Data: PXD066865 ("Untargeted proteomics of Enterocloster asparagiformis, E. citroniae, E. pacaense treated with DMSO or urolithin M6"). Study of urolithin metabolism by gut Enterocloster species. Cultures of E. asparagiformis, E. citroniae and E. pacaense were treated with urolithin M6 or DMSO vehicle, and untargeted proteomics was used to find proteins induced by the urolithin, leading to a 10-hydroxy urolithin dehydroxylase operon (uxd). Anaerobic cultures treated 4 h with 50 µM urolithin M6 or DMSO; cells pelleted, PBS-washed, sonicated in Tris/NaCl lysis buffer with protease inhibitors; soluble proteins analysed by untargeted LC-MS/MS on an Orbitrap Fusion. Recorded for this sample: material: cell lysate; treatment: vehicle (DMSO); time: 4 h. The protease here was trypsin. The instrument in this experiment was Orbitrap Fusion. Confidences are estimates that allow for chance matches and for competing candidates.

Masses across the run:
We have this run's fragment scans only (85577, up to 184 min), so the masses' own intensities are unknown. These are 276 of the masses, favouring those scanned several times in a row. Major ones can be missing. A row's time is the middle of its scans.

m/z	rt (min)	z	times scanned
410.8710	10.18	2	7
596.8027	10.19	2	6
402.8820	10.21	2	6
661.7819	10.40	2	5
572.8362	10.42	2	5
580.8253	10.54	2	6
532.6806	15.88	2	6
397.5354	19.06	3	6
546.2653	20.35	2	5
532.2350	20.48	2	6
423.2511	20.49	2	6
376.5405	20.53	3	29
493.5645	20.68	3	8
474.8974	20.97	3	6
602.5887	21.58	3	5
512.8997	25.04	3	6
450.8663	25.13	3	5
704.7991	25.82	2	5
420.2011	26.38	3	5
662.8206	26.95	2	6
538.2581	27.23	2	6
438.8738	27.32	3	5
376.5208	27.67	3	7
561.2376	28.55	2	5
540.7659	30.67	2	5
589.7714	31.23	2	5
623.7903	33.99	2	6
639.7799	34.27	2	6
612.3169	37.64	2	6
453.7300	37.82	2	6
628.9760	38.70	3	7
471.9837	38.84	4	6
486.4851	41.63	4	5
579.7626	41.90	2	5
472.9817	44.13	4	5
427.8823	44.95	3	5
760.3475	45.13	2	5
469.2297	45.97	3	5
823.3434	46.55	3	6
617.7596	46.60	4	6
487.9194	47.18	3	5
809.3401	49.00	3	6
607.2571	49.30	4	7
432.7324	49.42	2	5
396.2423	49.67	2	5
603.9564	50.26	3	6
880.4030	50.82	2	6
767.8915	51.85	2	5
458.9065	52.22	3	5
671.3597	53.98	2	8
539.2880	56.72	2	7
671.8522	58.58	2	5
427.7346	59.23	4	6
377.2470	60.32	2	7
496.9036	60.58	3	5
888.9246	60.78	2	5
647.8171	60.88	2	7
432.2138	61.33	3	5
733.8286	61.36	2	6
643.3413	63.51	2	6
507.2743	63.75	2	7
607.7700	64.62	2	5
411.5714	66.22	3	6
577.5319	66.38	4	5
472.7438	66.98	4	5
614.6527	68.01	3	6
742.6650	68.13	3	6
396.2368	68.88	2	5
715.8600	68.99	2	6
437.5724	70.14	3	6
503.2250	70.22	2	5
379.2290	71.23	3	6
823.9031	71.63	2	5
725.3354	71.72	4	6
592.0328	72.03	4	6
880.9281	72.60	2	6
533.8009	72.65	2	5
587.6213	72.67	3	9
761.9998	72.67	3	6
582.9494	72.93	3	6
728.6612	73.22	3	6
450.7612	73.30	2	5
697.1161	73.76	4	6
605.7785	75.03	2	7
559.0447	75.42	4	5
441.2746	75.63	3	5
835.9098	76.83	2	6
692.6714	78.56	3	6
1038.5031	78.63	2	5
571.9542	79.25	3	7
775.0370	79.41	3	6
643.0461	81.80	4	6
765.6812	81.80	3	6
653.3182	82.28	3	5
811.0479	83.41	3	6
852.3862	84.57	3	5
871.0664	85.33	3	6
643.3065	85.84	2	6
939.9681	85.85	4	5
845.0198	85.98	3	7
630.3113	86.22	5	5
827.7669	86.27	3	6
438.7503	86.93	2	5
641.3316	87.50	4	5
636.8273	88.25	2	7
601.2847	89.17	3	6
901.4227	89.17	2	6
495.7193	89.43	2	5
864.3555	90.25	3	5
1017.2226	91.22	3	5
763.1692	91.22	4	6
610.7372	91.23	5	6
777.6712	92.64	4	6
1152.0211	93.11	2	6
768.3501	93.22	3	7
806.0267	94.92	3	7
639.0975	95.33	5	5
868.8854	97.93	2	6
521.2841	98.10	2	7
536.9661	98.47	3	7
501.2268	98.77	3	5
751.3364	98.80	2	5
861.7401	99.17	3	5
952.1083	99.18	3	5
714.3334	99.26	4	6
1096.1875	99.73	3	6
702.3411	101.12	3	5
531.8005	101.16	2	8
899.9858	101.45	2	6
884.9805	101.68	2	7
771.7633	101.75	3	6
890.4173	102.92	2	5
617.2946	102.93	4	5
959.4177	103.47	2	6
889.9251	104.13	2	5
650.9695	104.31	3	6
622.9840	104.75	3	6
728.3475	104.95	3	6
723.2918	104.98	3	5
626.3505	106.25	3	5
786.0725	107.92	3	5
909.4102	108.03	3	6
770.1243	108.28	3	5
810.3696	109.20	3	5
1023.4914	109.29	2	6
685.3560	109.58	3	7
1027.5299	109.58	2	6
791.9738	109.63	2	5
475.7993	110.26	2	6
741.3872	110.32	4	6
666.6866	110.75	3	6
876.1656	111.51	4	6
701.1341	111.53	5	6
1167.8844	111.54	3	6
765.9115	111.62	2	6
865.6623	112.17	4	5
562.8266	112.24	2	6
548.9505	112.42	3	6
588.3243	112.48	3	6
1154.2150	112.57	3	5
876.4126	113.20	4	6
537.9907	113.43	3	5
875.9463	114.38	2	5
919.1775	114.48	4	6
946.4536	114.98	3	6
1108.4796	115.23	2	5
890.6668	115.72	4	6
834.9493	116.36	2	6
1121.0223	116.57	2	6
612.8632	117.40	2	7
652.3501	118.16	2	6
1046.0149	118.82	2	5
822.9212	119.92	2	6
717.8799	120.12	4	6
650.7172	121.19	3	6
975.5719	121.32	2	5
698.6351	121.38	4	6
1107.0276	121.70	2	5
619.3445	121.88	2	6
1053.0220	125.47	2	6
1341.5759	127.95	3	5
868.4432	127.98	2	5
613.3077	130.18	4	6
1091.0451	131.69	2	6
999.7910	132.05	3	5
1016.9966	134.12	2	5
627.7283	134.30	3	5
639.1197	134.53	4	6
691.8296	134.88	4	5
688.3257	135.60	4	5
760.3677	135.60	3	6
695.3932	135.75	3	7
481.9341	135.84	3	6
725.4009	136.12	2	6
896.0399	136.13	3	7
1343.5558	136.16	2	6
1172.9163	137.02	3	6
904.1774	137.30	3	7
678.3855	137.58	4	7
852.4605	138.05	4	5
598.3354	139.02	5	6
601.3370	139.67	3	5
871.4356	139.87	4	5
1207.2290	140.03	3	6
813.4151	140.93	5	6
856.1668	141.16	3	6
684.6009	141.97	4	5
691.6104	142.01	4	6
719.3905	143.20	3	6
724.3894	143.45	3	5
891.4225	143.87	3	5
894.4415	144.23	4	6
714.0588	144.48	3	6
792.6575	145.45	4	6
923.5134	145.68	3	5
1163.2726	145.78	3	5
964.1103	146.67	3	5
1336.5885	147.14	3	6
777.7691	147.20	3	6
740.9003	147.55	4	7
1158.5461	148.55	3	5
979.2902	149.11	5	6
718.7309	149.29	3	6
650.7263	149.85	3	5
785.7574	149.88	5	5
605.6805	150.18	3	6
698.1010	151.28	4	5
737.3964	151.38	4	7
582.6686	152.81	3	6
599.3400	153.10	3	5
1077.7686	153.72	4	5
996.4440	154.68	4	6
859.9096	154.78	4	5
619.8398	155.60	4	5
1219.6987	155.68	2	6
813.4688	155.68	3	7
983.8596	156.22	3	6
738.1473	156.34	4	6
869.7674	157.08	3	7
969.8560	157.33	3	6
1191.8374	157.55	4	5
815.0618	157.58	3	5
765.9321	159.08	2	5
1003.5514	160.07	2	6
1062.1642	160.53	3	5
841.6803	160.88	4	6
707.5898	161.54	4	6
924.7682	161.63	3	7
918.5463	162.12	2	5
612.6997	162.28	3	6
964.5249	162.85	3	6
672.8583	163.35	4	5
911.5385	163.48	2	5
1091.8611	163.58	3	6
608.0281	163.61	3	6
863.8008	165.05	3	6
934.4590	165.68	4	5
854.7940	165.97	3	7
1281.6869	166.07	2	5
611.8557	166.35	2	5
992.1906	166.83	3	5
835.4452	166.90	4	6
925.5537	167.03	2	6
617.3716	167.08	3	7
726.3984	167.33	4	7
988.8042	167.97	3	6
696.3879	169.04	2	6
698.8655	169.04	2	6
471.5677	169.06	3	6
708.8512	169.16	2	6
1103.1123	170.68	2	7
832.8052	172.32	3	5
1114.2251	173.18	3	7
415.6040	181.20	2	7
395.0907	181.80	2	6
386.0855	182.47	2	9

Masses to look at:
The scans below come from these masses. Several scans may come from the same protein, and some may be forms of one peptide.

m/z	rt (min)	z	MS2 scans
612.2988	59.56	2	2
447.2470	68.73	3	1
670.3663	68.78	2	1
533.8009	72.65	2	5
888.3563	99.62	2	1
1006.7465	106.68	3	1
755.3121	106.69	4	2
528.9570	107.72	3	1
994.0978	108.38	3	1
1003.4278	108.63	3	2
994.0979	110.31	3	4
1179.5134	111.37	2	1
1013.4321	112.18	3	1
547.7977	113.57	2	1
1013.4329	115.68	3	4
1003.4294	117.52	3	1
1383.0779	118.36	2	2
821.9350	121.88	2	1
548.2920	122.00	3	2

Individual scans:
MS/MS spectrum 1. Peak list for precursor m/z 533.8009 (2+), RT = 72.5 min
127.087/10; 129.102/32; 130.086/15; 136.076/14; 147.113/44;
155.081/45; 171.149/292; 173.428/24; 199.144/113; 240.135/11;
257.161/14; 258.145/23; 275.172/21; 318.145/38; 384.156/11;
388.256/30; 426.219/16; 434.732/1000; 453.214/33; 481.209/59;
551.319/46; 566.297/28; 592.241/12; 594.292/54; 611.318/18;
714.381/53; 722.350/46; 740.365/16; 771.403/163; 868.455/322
Peak identities: 127.087 -> internal-PG-CO; 129.102 -> y1-H2O; 130.086 -> y1-NH3; 136.076 -> immonium Y; 147.113 -> y1; 155.081 -> internal-PG; 171.149 -> a2; 199.144 -> b2; 257.161 -> y2-H2O; 258.145 -> y2-NH3; 275.172 -> y2; 318.145 -> internal-PGY; 384.156 -> internal-GYY; 388.256 -> y3; 426.219 -> y7-NH3^2+; 434.732 -> y7^2+; 481.209 -> internal-PGYY; 551.319 -> y4; 594.292 -> internal-PGYYL; 714.381 -> y5; 722.350 -> internal-PGYYLQ; 771.403 -> y6; 868.455 -> y7
Leading candidate: VVPGYYLQK (99%)
Protein: Cell wall-binding repeat protein (CLOSTASPAR_06705, C0DBP8, [Clostridium] asparagiforme)

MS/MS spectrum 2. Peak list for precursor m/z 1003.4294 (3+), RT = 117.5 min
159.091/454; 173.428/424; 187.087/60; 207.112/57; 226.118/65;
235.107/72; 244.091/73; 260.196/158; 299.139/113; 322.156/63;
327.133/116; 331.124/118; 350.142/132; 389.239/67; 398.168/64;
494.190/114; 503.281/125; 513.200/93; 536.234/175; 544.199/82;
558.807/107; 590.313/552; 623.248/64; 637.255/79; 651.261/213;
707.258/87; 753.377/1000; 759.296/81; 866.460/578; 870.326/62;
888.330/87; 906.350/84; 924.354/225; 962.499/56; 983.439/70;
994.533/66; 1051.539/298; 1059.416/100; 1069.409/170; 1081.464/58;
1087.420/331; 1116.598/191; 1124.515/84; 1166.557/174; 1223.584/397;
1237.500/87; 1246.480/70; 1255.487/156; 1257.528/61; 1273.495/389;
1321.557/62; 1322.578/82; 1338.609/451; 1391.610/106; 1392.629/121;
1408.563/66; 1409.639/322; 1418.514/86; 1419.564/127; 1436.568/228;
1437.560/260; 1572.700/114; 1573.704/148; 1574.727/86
Peak identities: 159.091 -> immonium W; 207.112 -> internal-YA-CO; 226.118 -> b2-H2O; 235.107 -> internal-YA; 244.091 -> internal-NE; 260.196 -> y2; 299.139 -> internal-YY-CO; 327.133 -> internal-YY; 331.124 -> internal-SNE; 389.239 -> y3; 398.168 -> internal-YYA; 494.190 -> internal-YSNE; 503.281 -> y4; 513.200 -> internal-YYAD; 536.234 -> b4; 590.313 -> y5; 637.255 -> b10^2+; 651.261 -> b5; 753.377 -> y6; 866.460 -> y7; 906.350 -> b8-H2O; 924.354 -> b8; 994.533 -> y8; 1051.539 -> y9; 1069.409 -> b9-H2O; 1087.420 -> b9; 1166.557 -> y10; 1223.584 -> y11; 1255.487 -> b10-H2O; 1273.495 -> b10; 1338.609 -> y12; 1392.629 -> y13-NH3; 1408.563 -> a11; 1409.639 -> y13; 1436.568 -> b11; 1437.560 -> b11 isotope; 1572.700 -> y14; 1573.704 -> y14 isotope
Leading candidate: [+27.9949]-SKYEDGSEYWYYADGDGQIYSNEIK (55%); alternatively S[+27.9949]KYEDGSEYWYYADGDGQIYSNEIK (30%)
Protein: Cell wall-binding repeat protein (CLOSTASPAR_06705, C0DBP8, [Clostridium] asparagiforme)

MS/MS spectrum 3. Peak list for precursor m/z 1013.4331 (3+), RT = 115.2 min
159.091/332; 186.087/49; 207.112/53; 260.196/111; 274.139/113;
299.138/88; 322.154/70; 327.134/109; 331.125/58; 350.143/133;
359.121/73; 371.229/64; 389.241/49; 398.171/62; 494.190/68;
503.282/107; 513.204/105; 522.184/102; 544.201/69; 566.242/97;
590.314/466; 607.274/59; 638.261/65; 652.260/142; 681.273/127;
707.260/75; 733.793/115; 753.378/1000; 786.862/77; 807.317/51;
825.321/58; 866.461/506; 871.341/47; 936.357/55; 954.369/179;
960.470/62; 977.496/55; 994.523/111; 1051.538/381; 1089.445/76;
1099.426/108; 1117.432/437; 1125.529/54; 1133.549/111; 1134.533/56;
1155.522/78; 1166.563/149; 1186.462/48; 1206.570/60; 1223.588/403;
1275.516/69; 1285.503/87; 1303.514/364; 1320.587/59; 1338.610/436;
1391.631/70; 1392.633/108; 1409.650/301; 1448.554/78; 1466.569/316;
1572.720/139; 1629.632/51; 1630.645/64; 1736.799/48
Peak identities: 159.091 -> immonium W; 186.087 -> internal-GQ; 260.196 -> y2; 274.139 -> b2; 299.138 -> internal-YY-CO; 327.134 -> internal-YY; 331.125 -> internal-SNE; 359.121 -> internal-ADGD; 371.229 -> y3-H2O; 389.241 -> y3; 398.171 -> internal-YYA; 494.190 -> internal-YSNE; 503.282 -> y4; 566.242 -> b4; 590.314 -> y5; 652.260 -> b10^2+; 681.273 -> b5; 733.793 -> b11^2+; 753.378 -> y6; 786.862 -> y14^2+; 807.317 -> b7-H2O; 825.321 -> b7; 866.461 -> y7; 936.357 -> b8-H2O; 954.369 -> b8; 977.496 -> y8-NH3; 994.523 -> y8; 1051.538 -> y9; 1099.426 -> b9-H2O; 1117.432 -> b9; 1166.563 -> y10; 1206.570 -> y11-NH3; 1223.588 -> y11; 1275.516 -> a10; 1285.503 -> b10-H2O; 1303.514 -> b10; 1320.587 -> y12-H2O; 1338.610 -> y12; 1391.631 -> y13-H2O; 1392.633 -> y13-NH3; 1409.650 -> y13; 1448.554 -> b11-H2O; 1466.569 -> b11; 1572.720 -> y14; 1629.632 -> b12; 1630.645 -> b12 isotope
Leading candidate: SK[+58.0055]YEDGSEYWYYADGDGQIYSNEIK (75%)
Protein: Cell wall-binding repeat protein (CLOSTASPAR_06705, C0DBP8, [Clostridium] asparagiforme), if the peptide is right

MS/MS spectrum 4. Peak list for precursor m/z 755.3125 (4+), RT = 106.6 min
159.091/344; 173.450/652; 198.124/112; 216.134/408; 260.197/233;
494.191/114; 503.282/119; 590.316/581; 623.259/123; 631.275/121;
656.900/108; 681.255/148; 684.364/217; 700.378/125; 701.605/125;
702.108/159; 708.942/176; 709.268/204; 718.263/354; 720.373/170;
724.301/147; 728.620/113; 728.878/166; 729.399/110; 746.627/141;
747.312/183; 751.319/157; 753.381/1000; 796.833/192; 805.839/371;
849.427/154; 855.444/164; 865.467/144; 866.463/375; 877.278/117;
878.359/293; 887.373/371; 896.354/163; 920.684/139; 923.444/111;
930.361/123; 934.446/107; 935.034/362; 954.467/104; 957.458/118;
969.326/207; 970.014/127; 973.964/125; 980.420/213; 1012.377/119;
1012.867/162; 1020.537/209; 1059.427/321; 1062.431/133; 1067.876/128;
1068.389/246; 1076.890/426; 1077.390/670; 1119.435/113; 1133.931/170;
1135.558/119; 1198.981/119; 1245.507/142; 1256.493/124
Peak identities: 159.091 -> immonium W; 198.124 -> b2-H2O; 216.134 -> b2; 260.197 -> y2; 494.191 -> internal-YSNE; 503.282 -> y4; 590.316 -> y5; 623.259 -> b5; 631.275 -> y11^2+; 724.301 -> y13^2+; 753.381 -> y6; 796.833 -> y14-H2O^2+; 805.839 -> y14^2+; 849.427 -> y7-NH3; 866.463 -> y7; 878.359 -> b8-H2O; 887.373 -> y15^2+; 896.354 -> b8; 980.420 -> y16^2+; 1012.867 -> b17^2+; 1059.427 -> b9; 1067.876 -> b18-H2O^2+; 1068.389 -> b18-NH3^2+; 1076.890 -> b18^2+; 1077.390 -> b18^2+ isotope; 1245.507 -> b10
Leading candidate: SKYEDGSEYWYYADGDGQIYSNEIK with a calcium ion in place of two protons (+37.947 Da); the site is not settled (90%)
Protein: Cell wall-binding repeat protein (CLOSTASPAR_06705, C0DBP8, [Clostridium] asparagiforme)

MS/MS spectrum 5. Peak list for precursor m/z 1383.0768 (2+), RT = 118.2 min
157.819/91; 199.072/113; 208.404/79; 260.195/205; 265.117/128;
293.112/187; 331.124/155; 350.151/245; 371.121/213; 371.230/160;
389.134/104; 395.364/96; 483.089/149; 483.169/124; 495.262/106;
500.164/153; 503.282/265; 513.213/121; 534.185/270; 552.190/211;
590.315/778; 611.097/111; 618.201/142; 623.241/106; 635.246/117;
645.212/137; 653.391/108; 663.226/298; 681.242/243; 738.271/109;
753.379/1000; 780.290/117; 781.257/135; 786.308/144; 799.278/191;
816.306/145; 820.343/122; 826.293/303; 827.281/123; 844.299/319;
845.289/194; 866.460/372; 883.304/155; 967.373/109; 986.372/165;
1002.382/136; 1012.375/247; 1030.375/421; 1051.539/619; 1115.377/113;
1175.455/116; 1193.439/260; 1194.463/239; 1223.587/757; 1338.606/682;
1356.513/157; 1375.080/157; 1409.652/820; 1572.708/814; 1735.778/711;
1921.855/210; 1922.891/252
Against scan 4, the neutral mass is about 253.08 Da lighter. Recurring here: that scan's y2, y4, y5, y6 and y7.
Peak identities: 260.195 -> y2; 265.117 -> a2; 293.112 -> b2; 331.124 -> internal-SNE; 350.151 -> internal-YW; 371.230 -> y3-H2O; 503.282 -> y4; 513.213 -> internal-YWY; 534.185 -> b5-H2O; 552.190 -> b5; 590.315 -> y5; 663.226 -> b6-H2O; 681.242 -> b6; 753.379 -> y6; 816.306 -> a7; 826.293 -> b7-H2O; 844.299 -> b7; 866.460 -> y7; 1002.382 -> a8; 1012.375 -> b8-H2O; 1030.375 -> b8; 1051.539 -> y9; 1193.439 -> b9; 1223.587 -> y11; 1338.606 -> y12; 1356.513 -> b10; 1409.652 -> y13; 1572.708 -> y14; 1735.778 -> y15; 1921.855 -> y16
Leading candidate: YEDGSEYWYYADGDGQIYSNEIK (99%)
Protein: Cell wall-binding repeat protein (CLOSTASPAR_06705, C0DBP8, [Clostridium] asparagiforme)

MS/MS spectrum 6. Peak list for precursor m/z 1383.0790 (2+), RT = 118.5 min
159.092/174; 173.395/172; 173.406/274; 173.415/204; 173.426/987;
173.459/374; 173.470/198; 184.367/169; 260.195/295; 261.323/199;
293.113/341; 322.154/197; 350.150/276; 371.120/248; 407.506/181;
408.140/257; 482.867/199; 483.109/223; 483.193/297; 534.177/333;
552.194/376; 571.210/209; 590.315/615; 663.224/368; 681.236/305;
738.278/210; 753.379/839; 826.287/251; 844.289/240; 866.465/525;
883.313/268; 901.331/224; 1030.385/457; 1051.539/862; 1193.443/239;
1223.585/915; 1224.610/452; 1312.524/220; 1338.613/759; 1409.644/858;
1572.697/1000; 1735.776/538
The same precursor as scan 5 and at about the same time. The peaks in common include that scan's y6, y7, y9, y11, y12, y13, y14 and y15.
Peak identities: 159.092 -> immonium W; 260.195 -> y2; 293.113 -> b2; 322.154 -> internal-YW-CO; 350.150 -> internal-YW; 408.140 -> b3; 534.177 -> b5-H2O; 552.194 -> b5; 590.315 -> y5; 663.224 -> b6-H2O; 681.236 -> b6; 753.379 -> y6; 826.287 -> b7-H2O; 844.289 -> b7; 866.465 -> y7; 1030.385 -> b8; 1051.539 -> y9; 1193.443 -> b9; 1223.585 -> y11; 1338.613 -> y12; 1409.644 -> y13; 1572.697 -> y14; 1735.776 -> y15
Leading candidate: YEDGSEYWYYADGDGQIYSNEIK (99%)
Protein: Cell wall-binding repeat protein (CLOSTASPAR_06705, C0DBP8, [Clostridium] asparagiforme)

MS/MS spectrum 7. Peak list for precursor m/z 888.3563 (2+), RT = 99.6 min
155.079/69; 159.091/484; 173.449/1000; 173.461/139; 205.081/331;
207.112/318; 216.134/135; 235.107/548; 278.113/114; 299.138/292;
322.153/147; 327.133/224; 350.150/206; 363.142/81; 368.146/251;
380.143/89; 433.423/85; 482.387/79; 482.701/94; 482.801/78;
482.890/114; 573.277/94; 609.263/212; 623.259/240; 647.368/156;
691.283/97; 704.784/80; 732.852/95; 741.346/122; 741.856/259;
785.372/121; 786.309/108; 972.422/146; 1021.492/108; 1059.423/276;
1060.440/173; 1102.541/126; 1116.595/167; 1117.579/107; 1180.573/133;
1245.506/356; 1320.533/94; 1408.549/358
Against scan 4, the neutral mass is about 1242.52 Da lighter. The peaks in common include scan 4's b2, b5, b9 and b10.
Peak identities: 159.091 -> immonium W; 205.081 -> y2; 216.134 -> b2; 368.146 -> y3; 380.143 -> internal-SEY; 623.259 -> b5; 704.784 -> b11^2+; 786.309 -> b12^2+; 1059.423 -> b9; 1245.506 -> b10; 1408.549 -> b11
Leading candidate: SKYEDGSEYWYYAD (85%)
Protein: Cell wall-binding repeat protein (CLOSTASPAR_06705, C0DBP8, [Clostridium] asparagiforme)

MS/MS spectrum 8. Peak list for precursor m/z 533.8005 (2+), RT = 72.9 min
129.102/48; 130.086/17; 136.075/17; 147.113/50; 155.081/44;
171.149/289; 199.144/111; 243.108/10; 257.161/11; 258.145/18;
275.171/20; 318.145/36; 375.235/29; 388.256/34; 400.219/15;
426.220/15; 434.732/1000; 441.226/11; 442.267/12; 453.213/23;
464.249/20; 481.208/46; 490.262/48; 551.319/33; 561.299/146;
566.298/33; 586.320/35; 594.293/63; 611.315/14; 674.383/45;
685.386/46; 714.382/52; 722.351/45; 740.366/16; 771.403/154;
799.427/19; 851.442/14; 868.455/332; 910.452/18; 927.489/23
Same precursor as scan 1 and at about the same time. Shared peaks include scan 1's y1, y2, y3, y4, y5, y6, y7 and y7^2+.
Peak identities: 129.102 -> y1-H2O; 130.086 -> y1-NH3; 136.075 -> immonium Y; 147.113 -> y1; 155.081 -> internal-PG; 171.149 -> a2; 199.144 -> b2; 257.161 -> y2-H2O; 258.145 -> y2-NH3; 275.171 -> y2; 318.145 -> internal-PGY; 388.256 -> y3; 426.220 -> y7-NH3^2+; 434.732 -> y7^2+; 481.208 -> internal-PGYY; 551.319 -> y4; 594.293 -> internal-PGYYL; 714.382 -> y5; 722.351 -> internal-PGYYLQ; 771.403 -> y6; 868.455 -> y7
Leading candidate: VVPGYYLQK (99%)
Protein: Cell wall-binding repeat protein (CLOSTASPAR_06705, C0DBP8, [Clostridium] asparagiforme)

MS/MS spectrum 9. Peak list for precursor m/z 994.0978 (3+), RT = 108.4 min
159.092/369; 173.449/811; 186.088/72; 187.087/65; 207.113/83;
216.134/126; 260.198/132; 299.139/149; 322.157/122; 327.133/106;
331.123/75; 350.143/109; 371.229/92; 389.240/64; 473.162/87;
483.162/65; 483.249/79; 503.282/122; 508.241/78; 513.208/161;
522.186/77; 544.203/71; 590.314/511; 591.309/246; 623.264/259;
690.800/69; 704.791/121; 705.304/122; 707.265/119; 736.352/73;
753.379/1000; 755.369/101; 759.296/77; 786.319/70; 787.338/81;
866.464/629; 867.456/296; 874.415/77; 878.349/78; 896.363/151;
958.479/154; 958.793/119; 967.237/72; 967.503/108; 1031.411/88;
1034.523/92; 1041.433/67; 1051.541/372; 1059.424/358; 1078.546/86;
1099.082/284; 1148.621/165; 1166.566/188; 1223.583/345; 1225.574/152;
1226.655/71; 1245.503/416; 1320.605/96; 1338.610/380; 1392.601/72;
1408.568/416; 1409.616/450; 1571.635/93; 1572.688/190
Relative to scan 4, this peptide measures about 37.95 Da lighter. The peaks in common include that scan's b8, b9, b10, y2, y4, y5, y6 and y7.
Peak identities: 159.092 -> immonium W; 186.088 -> internal-GQ; 216.134 -> b2; 260.198 -> y2; 299.139 -> internal-YY-CO; 327.133 -> internal-YY; 331.123 -> internal-SNE; 371.229 -> y3-H2O; 389.240 -> y3; 503.282 -> y4; 508.241 -> b4; 590.314 -> y5; 623.264 -> b5; 704.791 -> b11^2+; 736.352 -> y6-NH3; 753.379 -> y6; 786.319 -> b12^2+; 866.464 -> y7; 878.349 -> b8-H2O; 896.363 -> b8; 1034.523 -> y9-NH3; 1041.433 -> b9-H2O; 1051.541 -> y9; 1059.424 -> b9; 1166.566 -> y10; 1223.583 -> y11; 1245.503 -> b10; 1320.605 -> y12-H2O; 1338.610 -> y12; 1408.568 -> b11; 1571.635 -> b12; 1572.688 -> y14
Leading candidate: SKYEDGSEYWYYADGDGQIYSNEIK (99%)
Protein: Cell wall-binding repeat protein (CLOSTASPAR_06705, C0DBP8, [Clostridium] asparagiforme)

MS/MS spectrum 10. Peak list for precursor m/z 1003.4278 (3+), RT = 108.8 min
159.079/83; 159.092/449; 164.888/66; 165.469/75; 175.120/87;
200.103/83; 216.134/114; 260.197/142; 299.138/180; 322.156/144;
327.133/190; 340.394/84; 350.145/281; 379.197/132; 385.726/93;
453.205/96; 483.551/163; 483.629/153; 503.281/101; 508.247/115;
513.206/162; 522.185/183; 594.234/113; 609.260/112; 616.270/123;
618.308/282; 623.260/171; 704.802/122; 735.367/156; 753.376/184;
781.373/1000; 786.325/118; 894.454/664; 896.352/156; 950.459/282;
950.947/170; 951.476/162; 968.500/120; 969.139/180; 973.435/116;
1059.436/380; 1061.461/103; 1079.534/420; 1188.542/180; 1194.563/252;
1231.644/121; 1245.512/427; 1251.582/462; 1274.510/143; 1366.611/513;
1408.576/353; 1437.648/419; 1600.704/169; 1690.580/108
Against scan 9, this peptide measures about 27.99 Da heavier. Recurring here: that scan's b5, b8, b9, b10, b11, b12^2+, y2 and y4. Shifted by that mass: scan 9's y5 to 618.308, y6 to 781.373, y7 to 894.454, y9 to 1079.534, y10 to 1194.563.
Peak identities: 159.092 -> immonium W; 216.134 -> b2; 260.197 -> y2; 299.138 -> internal-YY-CO; 327.133 -> internal-YY; 379.197 -> b3; 503.281 -> y4; 508.247 -> b4; 522.185 -> internal-YS[+27.9949]NE; 618.308 -> y5; 623.260 -> b5; 781.373 -> y6; 786.325 -> b12^2+; 894.454 -> y7; 896.352 -> b8; 1059.436 -> b9; 1079.534 -> y9; 1194.563 -> y10; 1245.512 -> b10; 1251.582 -> y11; 1366.611 -> y12; 1408.576 -> b11; 1437.648 -> y13; 1600.704 -> y14
Leading candidate: SKYEDGSEYWYYADGDGQIYS[+27.9949]NEIK (90%)
Protein: Cell wall-binding repeat protein (CLOSTASPAR_06705, C0DBP8, [Clostridium] asparagiforme)

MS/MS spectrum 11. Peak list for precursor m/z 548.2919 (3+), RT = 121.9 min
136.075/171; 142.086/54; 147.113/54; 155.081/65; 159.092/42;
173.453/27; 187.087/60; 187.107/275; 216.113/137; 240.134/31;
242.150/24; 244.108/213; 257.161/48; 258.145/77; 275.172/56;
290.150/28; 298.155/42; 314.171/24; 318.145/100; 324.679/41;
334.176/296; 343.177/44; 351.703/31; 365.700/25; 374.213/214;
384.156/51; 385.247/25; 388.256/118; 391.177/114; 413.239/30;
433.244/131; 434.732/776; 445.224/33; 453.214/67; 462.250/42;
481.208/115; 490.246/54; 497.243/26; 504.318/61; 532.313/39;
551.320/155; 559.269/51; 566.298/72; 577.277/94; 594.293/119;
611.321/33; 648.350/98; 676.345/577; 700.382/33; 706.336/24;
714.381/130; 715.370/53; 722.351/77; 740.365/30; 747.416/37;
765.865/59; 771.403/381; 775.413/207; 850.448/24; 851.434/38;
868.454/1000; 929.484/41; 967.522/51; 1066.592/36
Compared with scan 1, this peptide measures about 576.27 Da heavier. The peaks in common include that scan's y1, y2, y3, y4, y5, y6, y7 and y7^2+. Shifted by that mass: scan 1's b2 to 775.413 (b6 here).
Peak identities: 136.075 -> immonium Y; 147.113 -> y1; 155.081 -> internal-PG; 159.092 -> immonium W; 216.113 -> a2; 242.150 -> internal-LQ; 244.108 -> b2; 257.161 -> y2-H2O; 258.145 -> y2-NH3; 275.172 -> y2; 318.145 -> internal-PGY; 334.176 -> internal-FK[+58.0055]; 384.156 -> internal-GYY; 385.247 -> internal-K[+58.0055]VV; 388.256 -> y3; 391.177 -> b3; 433.244 -> internal-FK[+58.0055]V; 434.732 -> y7^2+; 481.208 -> internal-PGYY; 532.313 -> internal-FK[+58.0055]VV; 551.320 -> y4; 559.269 -> b4-H2O; 577.277 -> b4; 594.293 -> internal-PGYYL; 648.350 -> a5; 676.345 -> b5; 700.382 -> y11^2+; 714.381 -> y5; 722.351 -> internal-PGYYLQ; 740.365 -> b12-NH3^2+; 747.416 -> a6; 771.403 -> y6; 775.413 -> b6; 851.434 -> y7-NH3; 868.454 -> y7; 929.484 -> b8; 967.522 -> y8; 1066.592 -> y9
Leading candidate: GWFK[+58.0055]VVPGYYLQK (75%)
Protein: Cell wall-binding repeat protein (CLOSTASPAR_06705, C0DBP8, [Clostridium] asparagiforme), if the peptide is right

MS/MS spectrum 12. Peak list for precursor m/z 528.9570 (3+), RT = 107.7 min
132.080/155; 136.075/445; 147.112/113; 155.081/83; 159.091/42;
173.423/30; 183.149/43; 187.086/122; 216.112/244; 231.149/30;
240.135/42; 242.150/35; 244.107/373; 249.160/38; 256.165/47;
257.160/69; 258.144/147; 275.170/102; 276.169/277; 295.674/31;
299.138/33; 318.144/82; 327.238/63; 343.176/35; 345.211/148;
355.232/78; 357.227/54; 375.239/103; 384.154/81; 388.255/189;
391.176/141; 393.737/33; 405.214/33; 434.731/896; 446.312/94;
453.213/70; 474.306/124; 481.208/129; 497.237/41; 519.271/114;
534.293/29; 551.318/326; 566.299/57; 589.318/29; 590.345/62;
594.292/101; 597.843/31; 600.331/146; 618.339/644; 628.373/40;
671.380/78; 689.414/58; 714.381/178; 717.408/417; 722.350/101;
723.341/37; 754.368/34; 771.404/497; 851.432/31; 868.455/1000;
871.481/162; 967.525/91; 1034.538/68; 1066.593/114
Compared with scan 1, the neutral mass is about 518.26 Da heavier. The peaks in common include scan 1's y1, y2, y3, y4, y5, y6, y7 and y7^2+. Moved by the same mass: scan 1's b2 to 717.408 (b6 here).
Peak identities: 136.075 -> immonium Y; 147.112 -> y1; 155.081 -> internal-PG; 159.091 -> immonium W; 216.112 -> a2; 242.150 -> internal-LQ; 244.107 -> b2; 257.160 -> y2-H2O; 258.144 -> y2-NH3; 275.170 -> y2; 276.169 -> internal-FK; 318.144 -> internal-PGY; 327.238 -> internal-KVV; 375.239 -> internal-FKV; 384.154 -> internal-GYY; 388.255 -> y3; 391.176 -> b3; 405.214 -> internal-YLQ; 434.731 -> y7^2+; 474.306 -> internal-FKVV; 481.208 -> internal-PGYY; 497.237 -> internal-GYYL; 519.271 -> b4; 534.293 -> y4-NH3; 551.318 -> y4; 590.345 -> a5; 594.292 -> internal-PGYYL; 597.843 -> y10^2+; 600.331 -> b5-H2O; 618.339 -> b5; 671.380 -> y11^2+; 689.414 -> a6; 714.381 -> y5; 717.408 -> b6; 722.350 -> internal-PGYYLQ; 771.404 -> y6; 851.432 -> y7-NH3; 868.455 -> y7; 871.481 -> b8; 967.525 -> y8; 1034.538 -> b9; 1066.593 -> y9
Leading candidate: GWFKVVPGYYLQK (99%)
Protein: Cell wall-binding repeat protein (CLOSTASPAR_06705, C0DBP8, [Clostridium] asparagiforme)

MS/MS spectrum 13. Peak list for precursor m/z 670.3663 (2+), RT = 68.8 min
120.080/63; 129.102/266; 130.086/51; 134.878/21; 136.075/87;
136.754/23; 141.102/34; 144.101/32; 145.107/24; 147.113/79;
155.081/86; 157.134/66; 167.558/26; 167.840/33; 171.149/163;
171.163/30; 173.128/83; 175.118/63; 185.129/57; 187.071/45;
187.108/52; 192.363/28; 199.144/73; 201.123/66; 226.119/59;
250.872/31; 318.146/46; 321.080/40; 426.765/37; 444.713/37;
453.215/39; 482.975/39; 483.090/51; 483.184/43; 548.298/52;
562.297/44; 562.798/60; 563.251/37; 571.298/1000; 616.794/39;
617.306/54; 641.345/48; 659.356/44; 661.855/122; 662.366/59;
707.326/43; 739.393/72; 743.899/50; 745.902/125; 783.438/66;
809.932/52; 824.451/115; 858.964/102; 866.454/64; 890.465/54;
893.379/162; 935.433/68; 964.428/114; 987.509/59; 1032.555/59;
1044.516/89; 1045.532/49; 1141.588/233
Relative to scan 1, this peptide measures about 273.13 Da heavier. Recurring here: scan 1's b2 and y1. Moved by the same mass, divided by the ion's charge: scan 1's y2 to 548.298 (y4 here), y4 to 824.451 (y6 here), y5 to 987.509 (y7 here), y7 to 1141.588 (y9 here), y7^2+ to 571.298 (y9^2+ here).
Peak identities: 129.102 -> y1-H2O; 130.086 -> y1-NH3; 136.075 -> immonium Y; 147.113 -> y1; 155.081 -> internal-PG; 171.149 -> a2; 199.144 -> b2; 318.146 -> internal-PGY; 548.298 -> y4; 562.297 -> y9-H2O^2+; 562.798 -> y9-H2O^2+ isotope; 571.298 -> y9^2+; 661.855 -> p-NH3^2+; 824.451 -> y6; 987.509 -> y7; 1141.588 -> y9
Leading candidate: VVPGYYLQK[+58.0055]SK (70%)
Protein: Cell wall-binding repeat protein (CLOSTASPAR_06705, C0DBP8, [Clostridium] asparagiforme), if the peptide is right

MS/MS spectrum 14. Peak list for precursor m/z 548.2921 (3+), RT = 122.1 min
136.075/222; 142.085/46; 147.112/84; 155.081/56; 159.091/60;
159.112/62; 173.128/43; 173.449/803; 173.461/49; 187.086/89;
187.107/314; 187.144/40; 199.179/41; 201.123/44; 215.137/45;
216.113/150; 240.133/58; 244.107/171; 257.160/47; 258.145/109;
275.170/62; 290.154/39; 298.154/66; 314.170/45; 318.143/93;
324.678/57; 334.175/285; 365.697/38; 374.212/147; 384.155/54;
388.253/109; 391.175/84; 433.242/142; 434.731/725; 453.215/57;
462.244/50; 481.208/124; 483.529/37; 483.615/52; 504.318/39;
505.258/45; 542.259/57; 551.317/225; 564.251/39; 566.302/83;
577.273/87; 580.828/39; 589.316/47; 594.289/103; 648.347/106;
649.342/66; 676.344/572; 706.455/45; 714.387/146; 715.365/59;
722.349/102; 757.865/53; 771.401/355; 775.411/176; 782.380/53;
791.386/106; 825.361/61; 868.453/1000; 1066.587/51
Compared with scan 12, this peptide measures about 58.01 Da heavier. Recurring here: scan 12's y1, y2, y3, y4, y6, y7, y7^2+ and y9. Shifted by that mass: that scan's b4 to 577.273, b5 to 676.344, b6 to 775.411.
Peak identities: 136.075 -> immonium Y; 147.112 -> y1; 155.081 -> internal-PG; 159.091 -> immonium W; 216.113 -> a2; 244.107 -> b2; 257.160 -> y2-H2O; 258.145 -> y2-NH3; 275.170 -> y2; 318.143 -> internal-PGY; 334.175 -> internal-FK[+58.0055]; 384.155 -> internal-GYY; 388.253 -> y3; 391.175 -> b3; 433.242 -> internal-FK[+58.0055]V; 434.731 -> y7^2+; 481.208 -> internal-PGYY; 551.317 -> y4; 577.273 -> b4; 594.289 -> internal-PGYYL; 648.347 -> a5; 676.344 -> b5; 722.349 -> internal-PGYYLQ; 771.401 -> y6; 775.411 -> b6; 868.453 -> y7; 1066.587 -> y9
Leading candidate: GWFK[+58.0055]VVPGYYLQK (75%)
Protein: Cell wall-binding repeat protein (CLOSTASPAR_06705, C0DBP8, [Clostridium] asparagiforme), if the peptide is right

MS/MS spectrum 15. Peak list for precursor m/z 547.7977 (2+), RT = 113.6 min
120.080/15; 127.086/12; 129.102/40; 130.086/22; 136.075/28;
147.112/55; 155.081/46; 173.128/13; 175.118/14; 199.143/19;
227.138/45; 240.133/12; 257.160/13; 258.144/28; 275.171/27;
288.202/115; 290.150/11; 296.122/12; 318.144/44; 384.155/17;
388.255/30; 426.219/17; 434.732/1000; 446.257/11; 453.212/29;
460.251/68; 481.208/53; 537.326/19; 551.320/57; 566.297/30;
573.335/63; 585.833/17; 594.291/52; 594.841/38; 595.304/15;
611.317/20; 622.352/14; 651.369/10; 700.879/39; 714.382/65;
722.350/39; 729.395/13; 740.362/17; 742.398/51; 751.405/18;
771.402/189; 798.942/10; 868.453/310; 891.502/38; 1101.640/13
Relative to scan 1, this peptide measures about 27.99 Da heavier. The peaks in common include scan 1's y1, y2, y3, y4, y5, y6, y7 and y7^2+. Shifted by that mass: scan 1's b2 to 227.138.
Peak identities: 127.086 -> internal-PG-CO; 129.102 -> y1-H2O; 130.086 -> y1-NH3; 136.075 -> immonium Y; 147.112 -> y1; 155.081 -> internal-PG; 199.143 -> a2; 227.138 -> b2; 257.160 -> y2-H2O; 258.144 -> y2-NH3; 275.171 -> y2; 318.144 -> internal-PGY; 384.155 -> internal-GYY; 388.255 -> y3; 426.219 -> y7-NH3^2+; 434.732 -> y7^2+; 481.208 -> internal-PGYY; 551.320 -> y4; 594.291 -> internal-PGYYL; 714.382 -> y5; 722.350 -> internal-PGYYLQ; 771.402 -> y6; 868.453 -> y7
Leading candidate: [+27.9949]-VVPGYYLQK (85%)
Protein: Cell wall-binding repeat protein (CLOSTASPAR_06705, C0DBP8, [Clostridium] asparagiforme)

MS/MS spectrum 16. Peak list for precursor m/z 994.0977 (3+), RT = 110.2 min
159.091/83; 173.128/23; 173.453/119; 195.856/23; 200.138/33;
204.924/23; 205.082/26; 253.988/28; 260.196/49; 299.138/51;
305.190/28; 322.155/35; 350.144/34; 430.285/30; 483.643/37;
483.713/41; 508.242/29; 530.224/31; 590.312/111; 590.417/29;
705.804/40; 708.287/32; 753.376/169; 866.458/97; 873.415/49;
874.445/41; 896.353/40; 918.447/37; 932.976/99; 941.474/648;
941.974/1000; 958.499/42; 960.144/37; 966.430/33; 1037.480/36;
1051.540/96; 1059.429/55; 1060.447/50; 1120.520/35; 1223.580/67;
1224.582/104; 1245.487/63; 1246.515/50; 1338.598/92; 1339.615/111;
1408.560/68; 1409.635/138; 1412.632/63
Same precursor as scan 9, but 2 min later. The peaks in common include that scan's b11, y2, y5, y6, y7, y9, y11 and y12.
Peak identities: 159.091 -> immonium W; 260.196 -> y2; 508.242 -> b4; 530.224 -> b9^2+; 590.312 -> y5; 753.376 -> y6; 866.458 -> y7; 896.353 -> b8; 1051.540 -> y9; 1059.429 -> b9; 1223.580 -> y11; 1245.487 -> b10; 1338.598 -> y12; 1408.560 -> b11; 1409.635 -> y13
Leading candidate: SKYEDGSEYWYYADGDGQIYSNEIK (99%)
Protein: Cell wall-binding repeat protein (CLOSTASPAR_06705, C0DBP8, [Clostridium] asparagiforme)

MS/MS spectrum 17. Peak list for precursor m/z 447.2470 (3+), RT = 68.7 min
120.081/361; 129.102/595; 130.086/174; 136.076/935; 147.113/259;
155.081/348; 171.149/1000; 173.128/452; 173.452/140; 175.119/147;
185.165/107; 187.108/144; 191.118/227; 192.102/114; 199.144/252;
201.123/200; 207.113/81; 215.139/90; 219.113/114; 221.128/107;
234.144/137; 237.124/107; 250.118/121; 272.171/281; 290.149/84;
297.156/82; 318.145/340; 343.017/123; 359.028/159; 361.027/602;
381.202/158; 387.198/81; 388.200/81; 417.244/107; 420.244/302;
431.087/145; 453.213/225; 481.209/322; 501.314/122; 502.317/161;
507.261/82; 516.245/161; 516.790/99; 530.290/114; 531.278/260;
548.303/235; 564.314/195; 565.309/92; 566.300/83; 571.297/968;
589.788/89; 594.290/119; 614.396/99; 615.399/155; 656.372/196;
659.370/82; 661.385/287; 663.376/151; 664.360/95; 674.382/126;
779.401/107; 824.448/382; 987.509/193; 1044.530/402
Relative to scan 1, this peptide measures about 273.13 Da heavier. Shared peaks include scan 1's b2 and y1. Moved by the same mass: that scan's y2 to 548.303 (y4 here), y3 to 661.385 (y5 here), y4 to 824.448 (y6 here), y5 to 987.509 (y7 here), y6 to 1044.530 (y8 here).
Peak identities: 129.102 -> y1-H2O; 130.086 -> y1-NH3; 136.076 -> immonium Y; 147.113 -> y1; 155.081 -> internal-PG; 171.149 -> a2; 199.144 -> b2; 234.144 -> y2; 318.145 -> internal-PGY; 381.202 -> y9^3+; 420.244 -> y3; 481.209 -> internal-PGYY; 530.290 -> y4-H2O; 531.278 -> y4-NH3; 548.303 -> y4; 571.297 -> y9^2+; 594.290 -> internal-PGYYL; 661.385 -> y5; 824.448 -> y6; 987.509 -> y7; 1044.530 -> y8
Leading candidate: VVPGYYLQK[+58.0055]SK (75%)
Protein: Cell wall-binding repeat protein (CLOSTASPAR_06705, C0DBP8, [Clostridium] asparagiforme), if the peptide is right

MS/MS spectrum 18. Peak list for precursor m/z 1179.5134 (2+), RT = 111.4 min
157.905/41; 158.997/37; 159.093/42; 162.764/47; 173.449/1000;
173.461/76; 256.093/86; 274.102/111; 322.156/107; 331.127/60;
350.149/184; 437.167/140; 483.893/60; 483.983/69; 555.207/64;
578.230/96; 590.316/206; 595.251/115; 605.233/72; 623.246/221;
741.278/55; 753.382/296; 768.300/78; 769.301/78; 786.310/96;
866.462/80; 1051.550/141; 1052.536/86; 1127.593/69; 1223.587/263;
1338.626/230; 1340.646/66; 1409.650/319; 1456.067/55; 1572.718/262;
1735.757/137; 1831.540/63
Relative to scan 5, the neutral mass is about 407.13 Da lighter. Recurring here: scan 5's y6, y7, y9, y11, y12, y13, y14 and y15. Shifted by that mass: scan 5's b7 to 437.167 (b4 here), b8 to 623.246 (b5 here), b9 to 786.310 (b6 here).
Peak identities: 159.093 -> immonium W; 256.093 -> b3-H2O; 274.102 -> b3; 322.156 -> internal-YW-CO; 331.127 -> internal-SNE; 350.149 -> internal-YW; 437.167 -> b4; 590.316 -> y5; 595.251 -> a5; 605.233 -> b5-H2O; 623.246 -> b5; 753.382 -> y6; 768.300 -> b6-H2O; 786.310 -> b6; 866.462 -> y7; 1051.550 -> y9; 1223.587 -> y11; 1338.626 -> y12; 1409.650 -> y13; 1572.718 -> y14; 1735.757 -> y15
Leading candidate: GSEYWYYADGDGQIYSNEIK (99%)
Protein: Cell wall-binding repeat protein (CLOSTASPAR_06705, C0DBP8, [Clostridium] asparagiforme)

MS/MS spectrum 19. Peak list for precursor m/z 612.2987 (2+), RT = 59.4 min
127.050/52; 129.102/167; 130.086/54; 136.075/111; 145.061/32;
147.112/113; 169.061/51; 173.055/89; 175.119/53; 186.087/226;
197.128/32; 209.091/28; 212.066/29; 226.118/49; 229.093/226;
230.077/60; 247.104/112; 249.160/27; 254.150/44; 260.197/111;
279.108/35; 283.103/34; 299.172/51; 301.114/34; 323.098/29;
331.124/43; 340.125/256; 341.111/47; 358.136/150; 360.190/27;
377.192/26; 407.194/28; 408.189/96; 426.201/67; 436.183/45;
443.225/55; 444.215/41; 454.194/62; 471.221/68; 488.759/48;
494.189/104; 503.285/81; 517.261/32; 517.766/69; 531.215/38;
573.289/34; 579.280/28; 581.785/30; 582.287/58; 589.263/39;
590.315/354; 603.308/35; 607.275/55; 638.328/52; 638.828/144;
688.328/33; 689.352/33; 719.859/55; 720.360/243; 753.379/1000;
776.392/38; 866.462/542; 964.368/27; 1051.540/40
Compared with scan 18, this peptide measures about 1134.43 Da lighter. The peaks in common include scan 18's y5, y6, y7 and y9.
Peak identities: 129.102 -> y1-H2O; 130.086 -> y1-NH3; 136.075 -> immonium Y; 145.061 -> a2; 147.112 -> y1; 173.055 -> b2; 186.087 -> internal-GQ; 212.066 -> b3-H2O; 230.077 -> b3; 260.197 -> y2; 299.172 -> internal-GQI; 301.114 -> internal-DGQ; 331.124 -> internal-SNE; 340.125 -> b4-H2O; 341.111 -> b4-NH3; 358.136 -> b4; 377.192 -> y6^2+; 443.225 -> a5; 454.194 -> b5-NH3; 471.221 -> b5; 488.759 -> y8-H2O^2+; 494.189 -> internal-YSNE; 503.285 -> y4; 517.766 -> y9-NH3^2+; 573.289 -> y5-NH3; 590.315 -> y5; 753.379 -> y6; 866.462 -> y7; 1051.540 -> y9
Leading candidate: GDGQIYSNEIK (99%)
Protein: Cell wall-binding repeat protein (CLOSTASPAR_06705, C0DBP8, [Clostridium] asparagiforme)

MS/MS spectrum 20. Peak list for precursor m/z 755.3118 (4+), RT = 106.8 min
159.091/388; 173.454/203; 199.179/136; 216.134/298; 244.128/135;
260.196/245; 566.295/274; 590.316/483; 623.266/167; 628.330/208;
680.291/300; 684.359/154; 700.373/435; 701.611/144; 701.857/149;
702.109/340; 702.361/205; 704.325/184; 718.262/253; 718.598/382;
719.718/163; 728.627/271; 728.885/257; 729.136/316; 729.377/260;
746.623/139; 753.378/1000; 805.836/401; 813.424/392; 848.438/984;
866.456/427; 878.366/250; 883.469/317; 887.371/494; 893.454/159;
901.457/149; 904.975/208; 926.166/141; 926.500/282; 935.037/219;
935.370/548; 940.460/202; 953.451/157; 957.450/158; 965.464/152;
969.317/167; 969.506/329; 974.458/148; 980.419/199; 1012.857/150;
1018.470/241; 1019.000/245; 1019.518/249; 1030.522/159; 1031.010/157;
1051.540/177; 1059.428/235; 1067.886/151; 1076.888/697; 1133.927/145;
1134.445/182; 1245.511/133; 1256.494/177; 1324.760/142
The same precursor as scan 4 and at about the same time. A modification may sit on another residue here, which would move the fragments between the two sites. Shared peaks include that scan's b18^2+, y2, y5, y6, y7, y14^2+, y15^2+ and y16^2+.
Peak identities: 159.091 -> immonium W; 216.134 -> b2; 260.196 -> y2; 590.316 -> y5; 623.266 -> b5; 680.291 -> b6; 753.378 -> y6; 805.836 -> y14^2+; 848.438 -> y7-H2O; 866.456 -> y7; 878.366 -> b8-H2O; 887.371 -> y15^2+; 980.419 -> y16^2+; 1012.857 -> b17^2+; 1051.540 -> y9; 1059.428 -> b9; 1067.886 -> b18-H2O^2+; 1076.888 -> b18^2+; 1245.511 -> b10
Leading candidate: SKYEDGSEYWYYADGDGQIYSNEIK, carrying a calcium ion in place of two protons (+37.947 Da) at an undetermined site (90%)
Protein: Cell wall-binding repeat protein (CLOSTASPAR_06705, C0DBP8, [Clostridium] asparagiforme)

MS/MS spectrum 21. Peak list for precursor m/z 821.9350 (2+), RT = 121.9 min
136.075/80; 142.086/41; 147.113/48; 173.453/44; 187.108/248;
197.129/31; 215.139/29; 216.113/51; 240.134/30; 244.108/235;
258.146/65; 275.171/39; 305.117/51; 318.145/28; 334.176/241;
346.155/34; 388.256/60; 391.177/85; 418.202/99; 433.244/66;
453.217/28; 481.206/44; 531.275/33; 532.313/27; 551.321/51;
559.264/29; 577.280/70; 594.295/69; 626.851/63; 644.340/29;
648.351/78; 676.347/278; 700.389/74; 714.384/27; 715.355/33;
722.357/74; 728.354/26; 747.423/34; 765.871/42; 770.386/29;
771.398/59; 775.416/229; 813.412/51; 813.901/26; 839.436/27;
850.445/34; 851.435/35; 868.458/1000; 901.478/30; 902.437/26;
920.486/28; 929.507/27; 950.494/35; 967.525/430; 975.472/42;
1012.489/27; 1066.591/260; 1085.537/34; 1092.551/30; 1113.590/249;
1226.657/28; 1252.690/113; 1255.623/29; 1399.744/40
Against scan 12, the neutral mass is about 58.01 Da heavier. The peaks in common include scan 12's y2, y3, y4, y5, y6, y7, y8 and y9. Moved by the same mass, divided by the ion's charge: that scan's b4 to 577.280, b5 to 676.347, b6 to 775.416, b9 to 1092.551, y10^2+ to 626.851.
Peak identities: 136.075 -> immonium Y; 147.113 -> y1; 197.129 -> internal-VP; 216.113 -> a2; 244.108 -> b2; 258.146 -> y2-NH3; 275.171 -> y2; 318.145 -> internal-PGY; 334.176 -> internal-FK[+58.0055]; 388.256 -> y3; 391.177 -> b3; 433.244 -> internal-FK[+58.0055]V; 481.206 -> internal-PGYY; 532.313 -> internal-FK[+58.0055]VV; 551.321 -> y4; 559.264 -> b4-H2O; 577.280 -> b4; 594.295 -> internal-PGYYL; 626.851 -> y10^2+; 648.351 -> a5; 676.347 -> b5; 700.389 -> y11^2+; 714.384 -> y5; 722.357 -> internal-PGYYLQ; 747.423 -> a6; 771.398 -> y6; 775.416 -> b6; 813.412 -> p-NH3^2+; 851.435 -> y7-NH3; 868.458 -> y7; 950.494 -> y8-NH3; 967.525 -> y8; 1066.591 -> y9; 1092.551 -> b9; 1252.690 -> y10; 1255.623 -> b10
Leading candidate: GWFK[+58.0055]VVPGYYLQK (75%)
Protein: Cell wall-binding repeat protein (CLOSTASPAR_06705, C0DBP8, [Clostridium] asparagiforme), if the peptide is right

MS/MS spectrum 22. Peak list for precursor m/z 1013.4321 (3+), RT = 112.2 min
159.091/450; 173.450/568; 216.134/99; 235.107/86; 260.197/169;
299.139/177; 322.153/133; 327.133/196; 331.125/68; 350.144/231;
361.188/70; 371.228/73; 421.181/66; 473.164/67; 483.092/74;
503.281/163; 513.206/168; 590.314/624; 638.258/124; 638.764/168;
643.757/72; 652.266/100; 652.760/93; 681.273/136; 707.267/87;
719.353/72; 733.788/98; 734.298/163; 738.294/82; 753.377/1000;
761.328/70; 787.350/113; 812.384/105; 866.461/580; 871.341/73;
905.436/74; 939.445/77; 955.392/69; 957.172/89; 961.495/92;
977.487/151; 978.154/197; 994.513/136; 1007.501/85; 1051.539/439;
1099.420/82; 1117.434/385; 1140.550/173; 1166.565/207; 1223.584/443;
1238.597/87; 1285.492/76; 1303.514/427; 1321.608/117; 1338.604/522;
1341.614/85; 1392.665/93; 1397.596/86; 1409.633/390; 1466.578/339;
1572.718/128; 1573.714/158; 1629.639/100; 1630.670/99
Peak identities: 159.091 -> immonium W; 235.107 -> internal-YA; 260.197 -> y2; 299.139 -> internal-YY-CO; 327.133 -> internal-YY; 331.125 -> internal-SNE; 371.228 -> y3-H2O; 503.281 -> y4; 590.314 -> y5; 652.266 -> b10^2+; 681.273 -> b5; 733.788 -> b11^2+; 738.294 -> b6; 753.377 -> y6; 866.461 -> y7; 977.487 -> y8-NH3; 994.513 -> y8; 1051.539 -> y9; 1099.420 -> b9-H2O; 1117.434 -> b9; 1166.565 -> y10; 1223.584 -> y11; 1285.492 -> b10-H2O; 1303.514 -> b10; 1338.604 -> y12; 1466.578 -> b11; 1572.718 -> y14; 1573.714 -> y14 isotope; 1629.639 -> b12
Leading candidate: SK[+58.0055]YEDGSEYWYYADGDGQIYSNEIK (30%)
Protein: Cell wall-binding repeat protein (CLOSTASPAR_06705, C0DBP8, [Clostridium] asparagiforme), if the peptide is right

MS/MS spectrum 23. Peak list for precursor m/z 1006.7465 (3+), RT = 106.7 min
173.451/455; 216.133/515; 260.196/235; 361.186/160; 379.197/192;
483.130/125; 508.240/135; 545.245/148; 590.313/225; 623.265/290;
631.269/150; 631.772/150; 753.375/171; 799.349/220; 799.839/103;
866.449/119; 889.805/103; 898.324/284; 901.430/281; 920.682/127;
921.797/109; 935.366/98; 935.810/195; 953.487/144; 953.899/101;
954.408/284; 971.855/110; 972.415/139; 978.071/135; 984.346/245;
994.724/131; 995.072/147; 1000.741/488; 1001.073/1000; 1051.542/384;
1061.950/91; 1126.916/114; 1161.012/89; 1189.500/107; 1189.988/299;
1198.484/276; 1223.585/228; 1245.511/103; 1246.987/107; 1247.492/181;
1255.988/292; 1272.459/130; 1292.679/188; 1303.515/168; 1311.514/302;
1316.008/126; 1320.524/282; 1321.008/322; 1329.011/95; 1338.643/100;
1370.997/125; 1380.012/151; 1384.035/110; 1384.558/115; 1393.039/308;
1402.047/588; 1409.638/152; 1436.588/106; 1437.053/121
The same neutral mass and time as scan 20, whose b2, b5, b10, y2, y5, y6, y7 and y9 recur. So this is probably the same peptide, although on its own this scan gives no match.
Peak identities: none
Leading candidate: unidentified

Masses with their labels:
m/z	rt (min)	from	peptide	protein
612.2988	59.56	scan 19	GDGQIYSNEIK	Cell wall-binding repeat protein (C0DBP8)
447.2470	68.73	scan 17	VVPGYYLQK[+58.0055]SK (uncertain)	Cell wall-binding repeat protein (C0DBP8), if the peptide is right
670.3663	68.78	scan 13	VVPGYYLQK[+58.0055]SK (uncertain)	Cell wall-binding repeat protein (C0DBP8), if the peptide is right
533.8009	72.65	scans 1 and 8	VVPGYYLQK	Cell wall-binding repeat protein (C0DBP8)
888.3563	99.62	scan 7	SKYEDGSEYWYYAD	Cell wall-binding repeat protein (C0DBP8)
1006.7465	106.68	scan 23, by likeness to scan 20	SKYEDGSEYWYYADGDGQIYSNEIK and a calcium ion in place of two protons (+37.947 Da), position not fixed by the fragments	Cell wall-binding repeat protein (C0DBP8)
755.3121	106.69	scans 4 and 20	SKYEDGSEYWYYADGDGQIYSNEIK and a calcium ion in place of two protons (+37.947 Da), position not fixed by the fragments	Cell wall-binding repeat protein (C0DBP8)
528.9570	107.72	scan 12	GWFKVVPGYYLQK	Cell wall-binding repeat protein (C0DBP8)
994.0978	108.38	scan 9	SKYEDGSEYWYYADGDGQIYSNEIK	Cell wall-binding repeat protein (C0DBP8)
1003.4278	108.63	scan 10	SKYEDGSEYWYYADGDGQIYS[+27.9949]NEIK	Cell wall-binding repeat protein (C0DBP8)
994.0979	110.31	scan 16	SKYEDGSEYWYYADGDGQIYSNEIK	Cell wall-binding repeat protein (C0DBP8)
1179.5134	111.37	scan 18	GSEYWYYADGDGQIYSNEIK	Cell wall-binding repeat protein (C0DBP8)
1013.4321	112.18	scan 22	SK[+58.0055]YEDGSEYWYYADGDGQIYSNEIK (only a guess)	Cell wall-binding repeat protein (C0DBP8), if the peptide is right
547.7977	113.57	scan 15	[+27.9949]-VVPGYYLQK	Cell wall-binding repeat protein (C0DBP8)
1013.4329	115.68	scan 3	SK[+58.0055]YEDGSEYWYYADGDGQIYSNEIK (uncertain)	Cell wall-binding repeat protein (C0DBP8), if the peptide is right
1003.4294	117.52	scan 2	[+27.9949]-SKYEDGSEYWYYADGDGQIYSNEIK (site uncertain)	Cell wall-binding repeat protein (C0DBP8)
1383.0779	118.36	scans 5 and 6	YEDGSEYWYYADGDGQIYSNEIK	Cell wall-binding repeat protein (C0DBP8)
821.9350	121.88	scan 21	GWFK[+58.0055]VVPGYYLQK (uncertain)	Cell wall-binding repeat protein (C0DBP8), if the peptide is right
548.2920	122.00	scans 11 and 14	GWFK[+58.0055]VVPGYYLQK (uncertain)	Cell wall-binding repeat protein (C0DBP8), if the peptide is right

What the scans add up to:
- Scans 1, 2, 4, 5, 6, 7, 8, 9, 10, 12, 15, 16, 18, 19 and 20: 7 peptides of Cell wall-binding repeat protein (CLOSTASPAR_06705, C0DBP8, [Clostridium] asparagiforme). These scans cover residues 242-279 of its 501 residues. Scans 3, 11, 13, 14, 17, 21 and 22 may belong here too.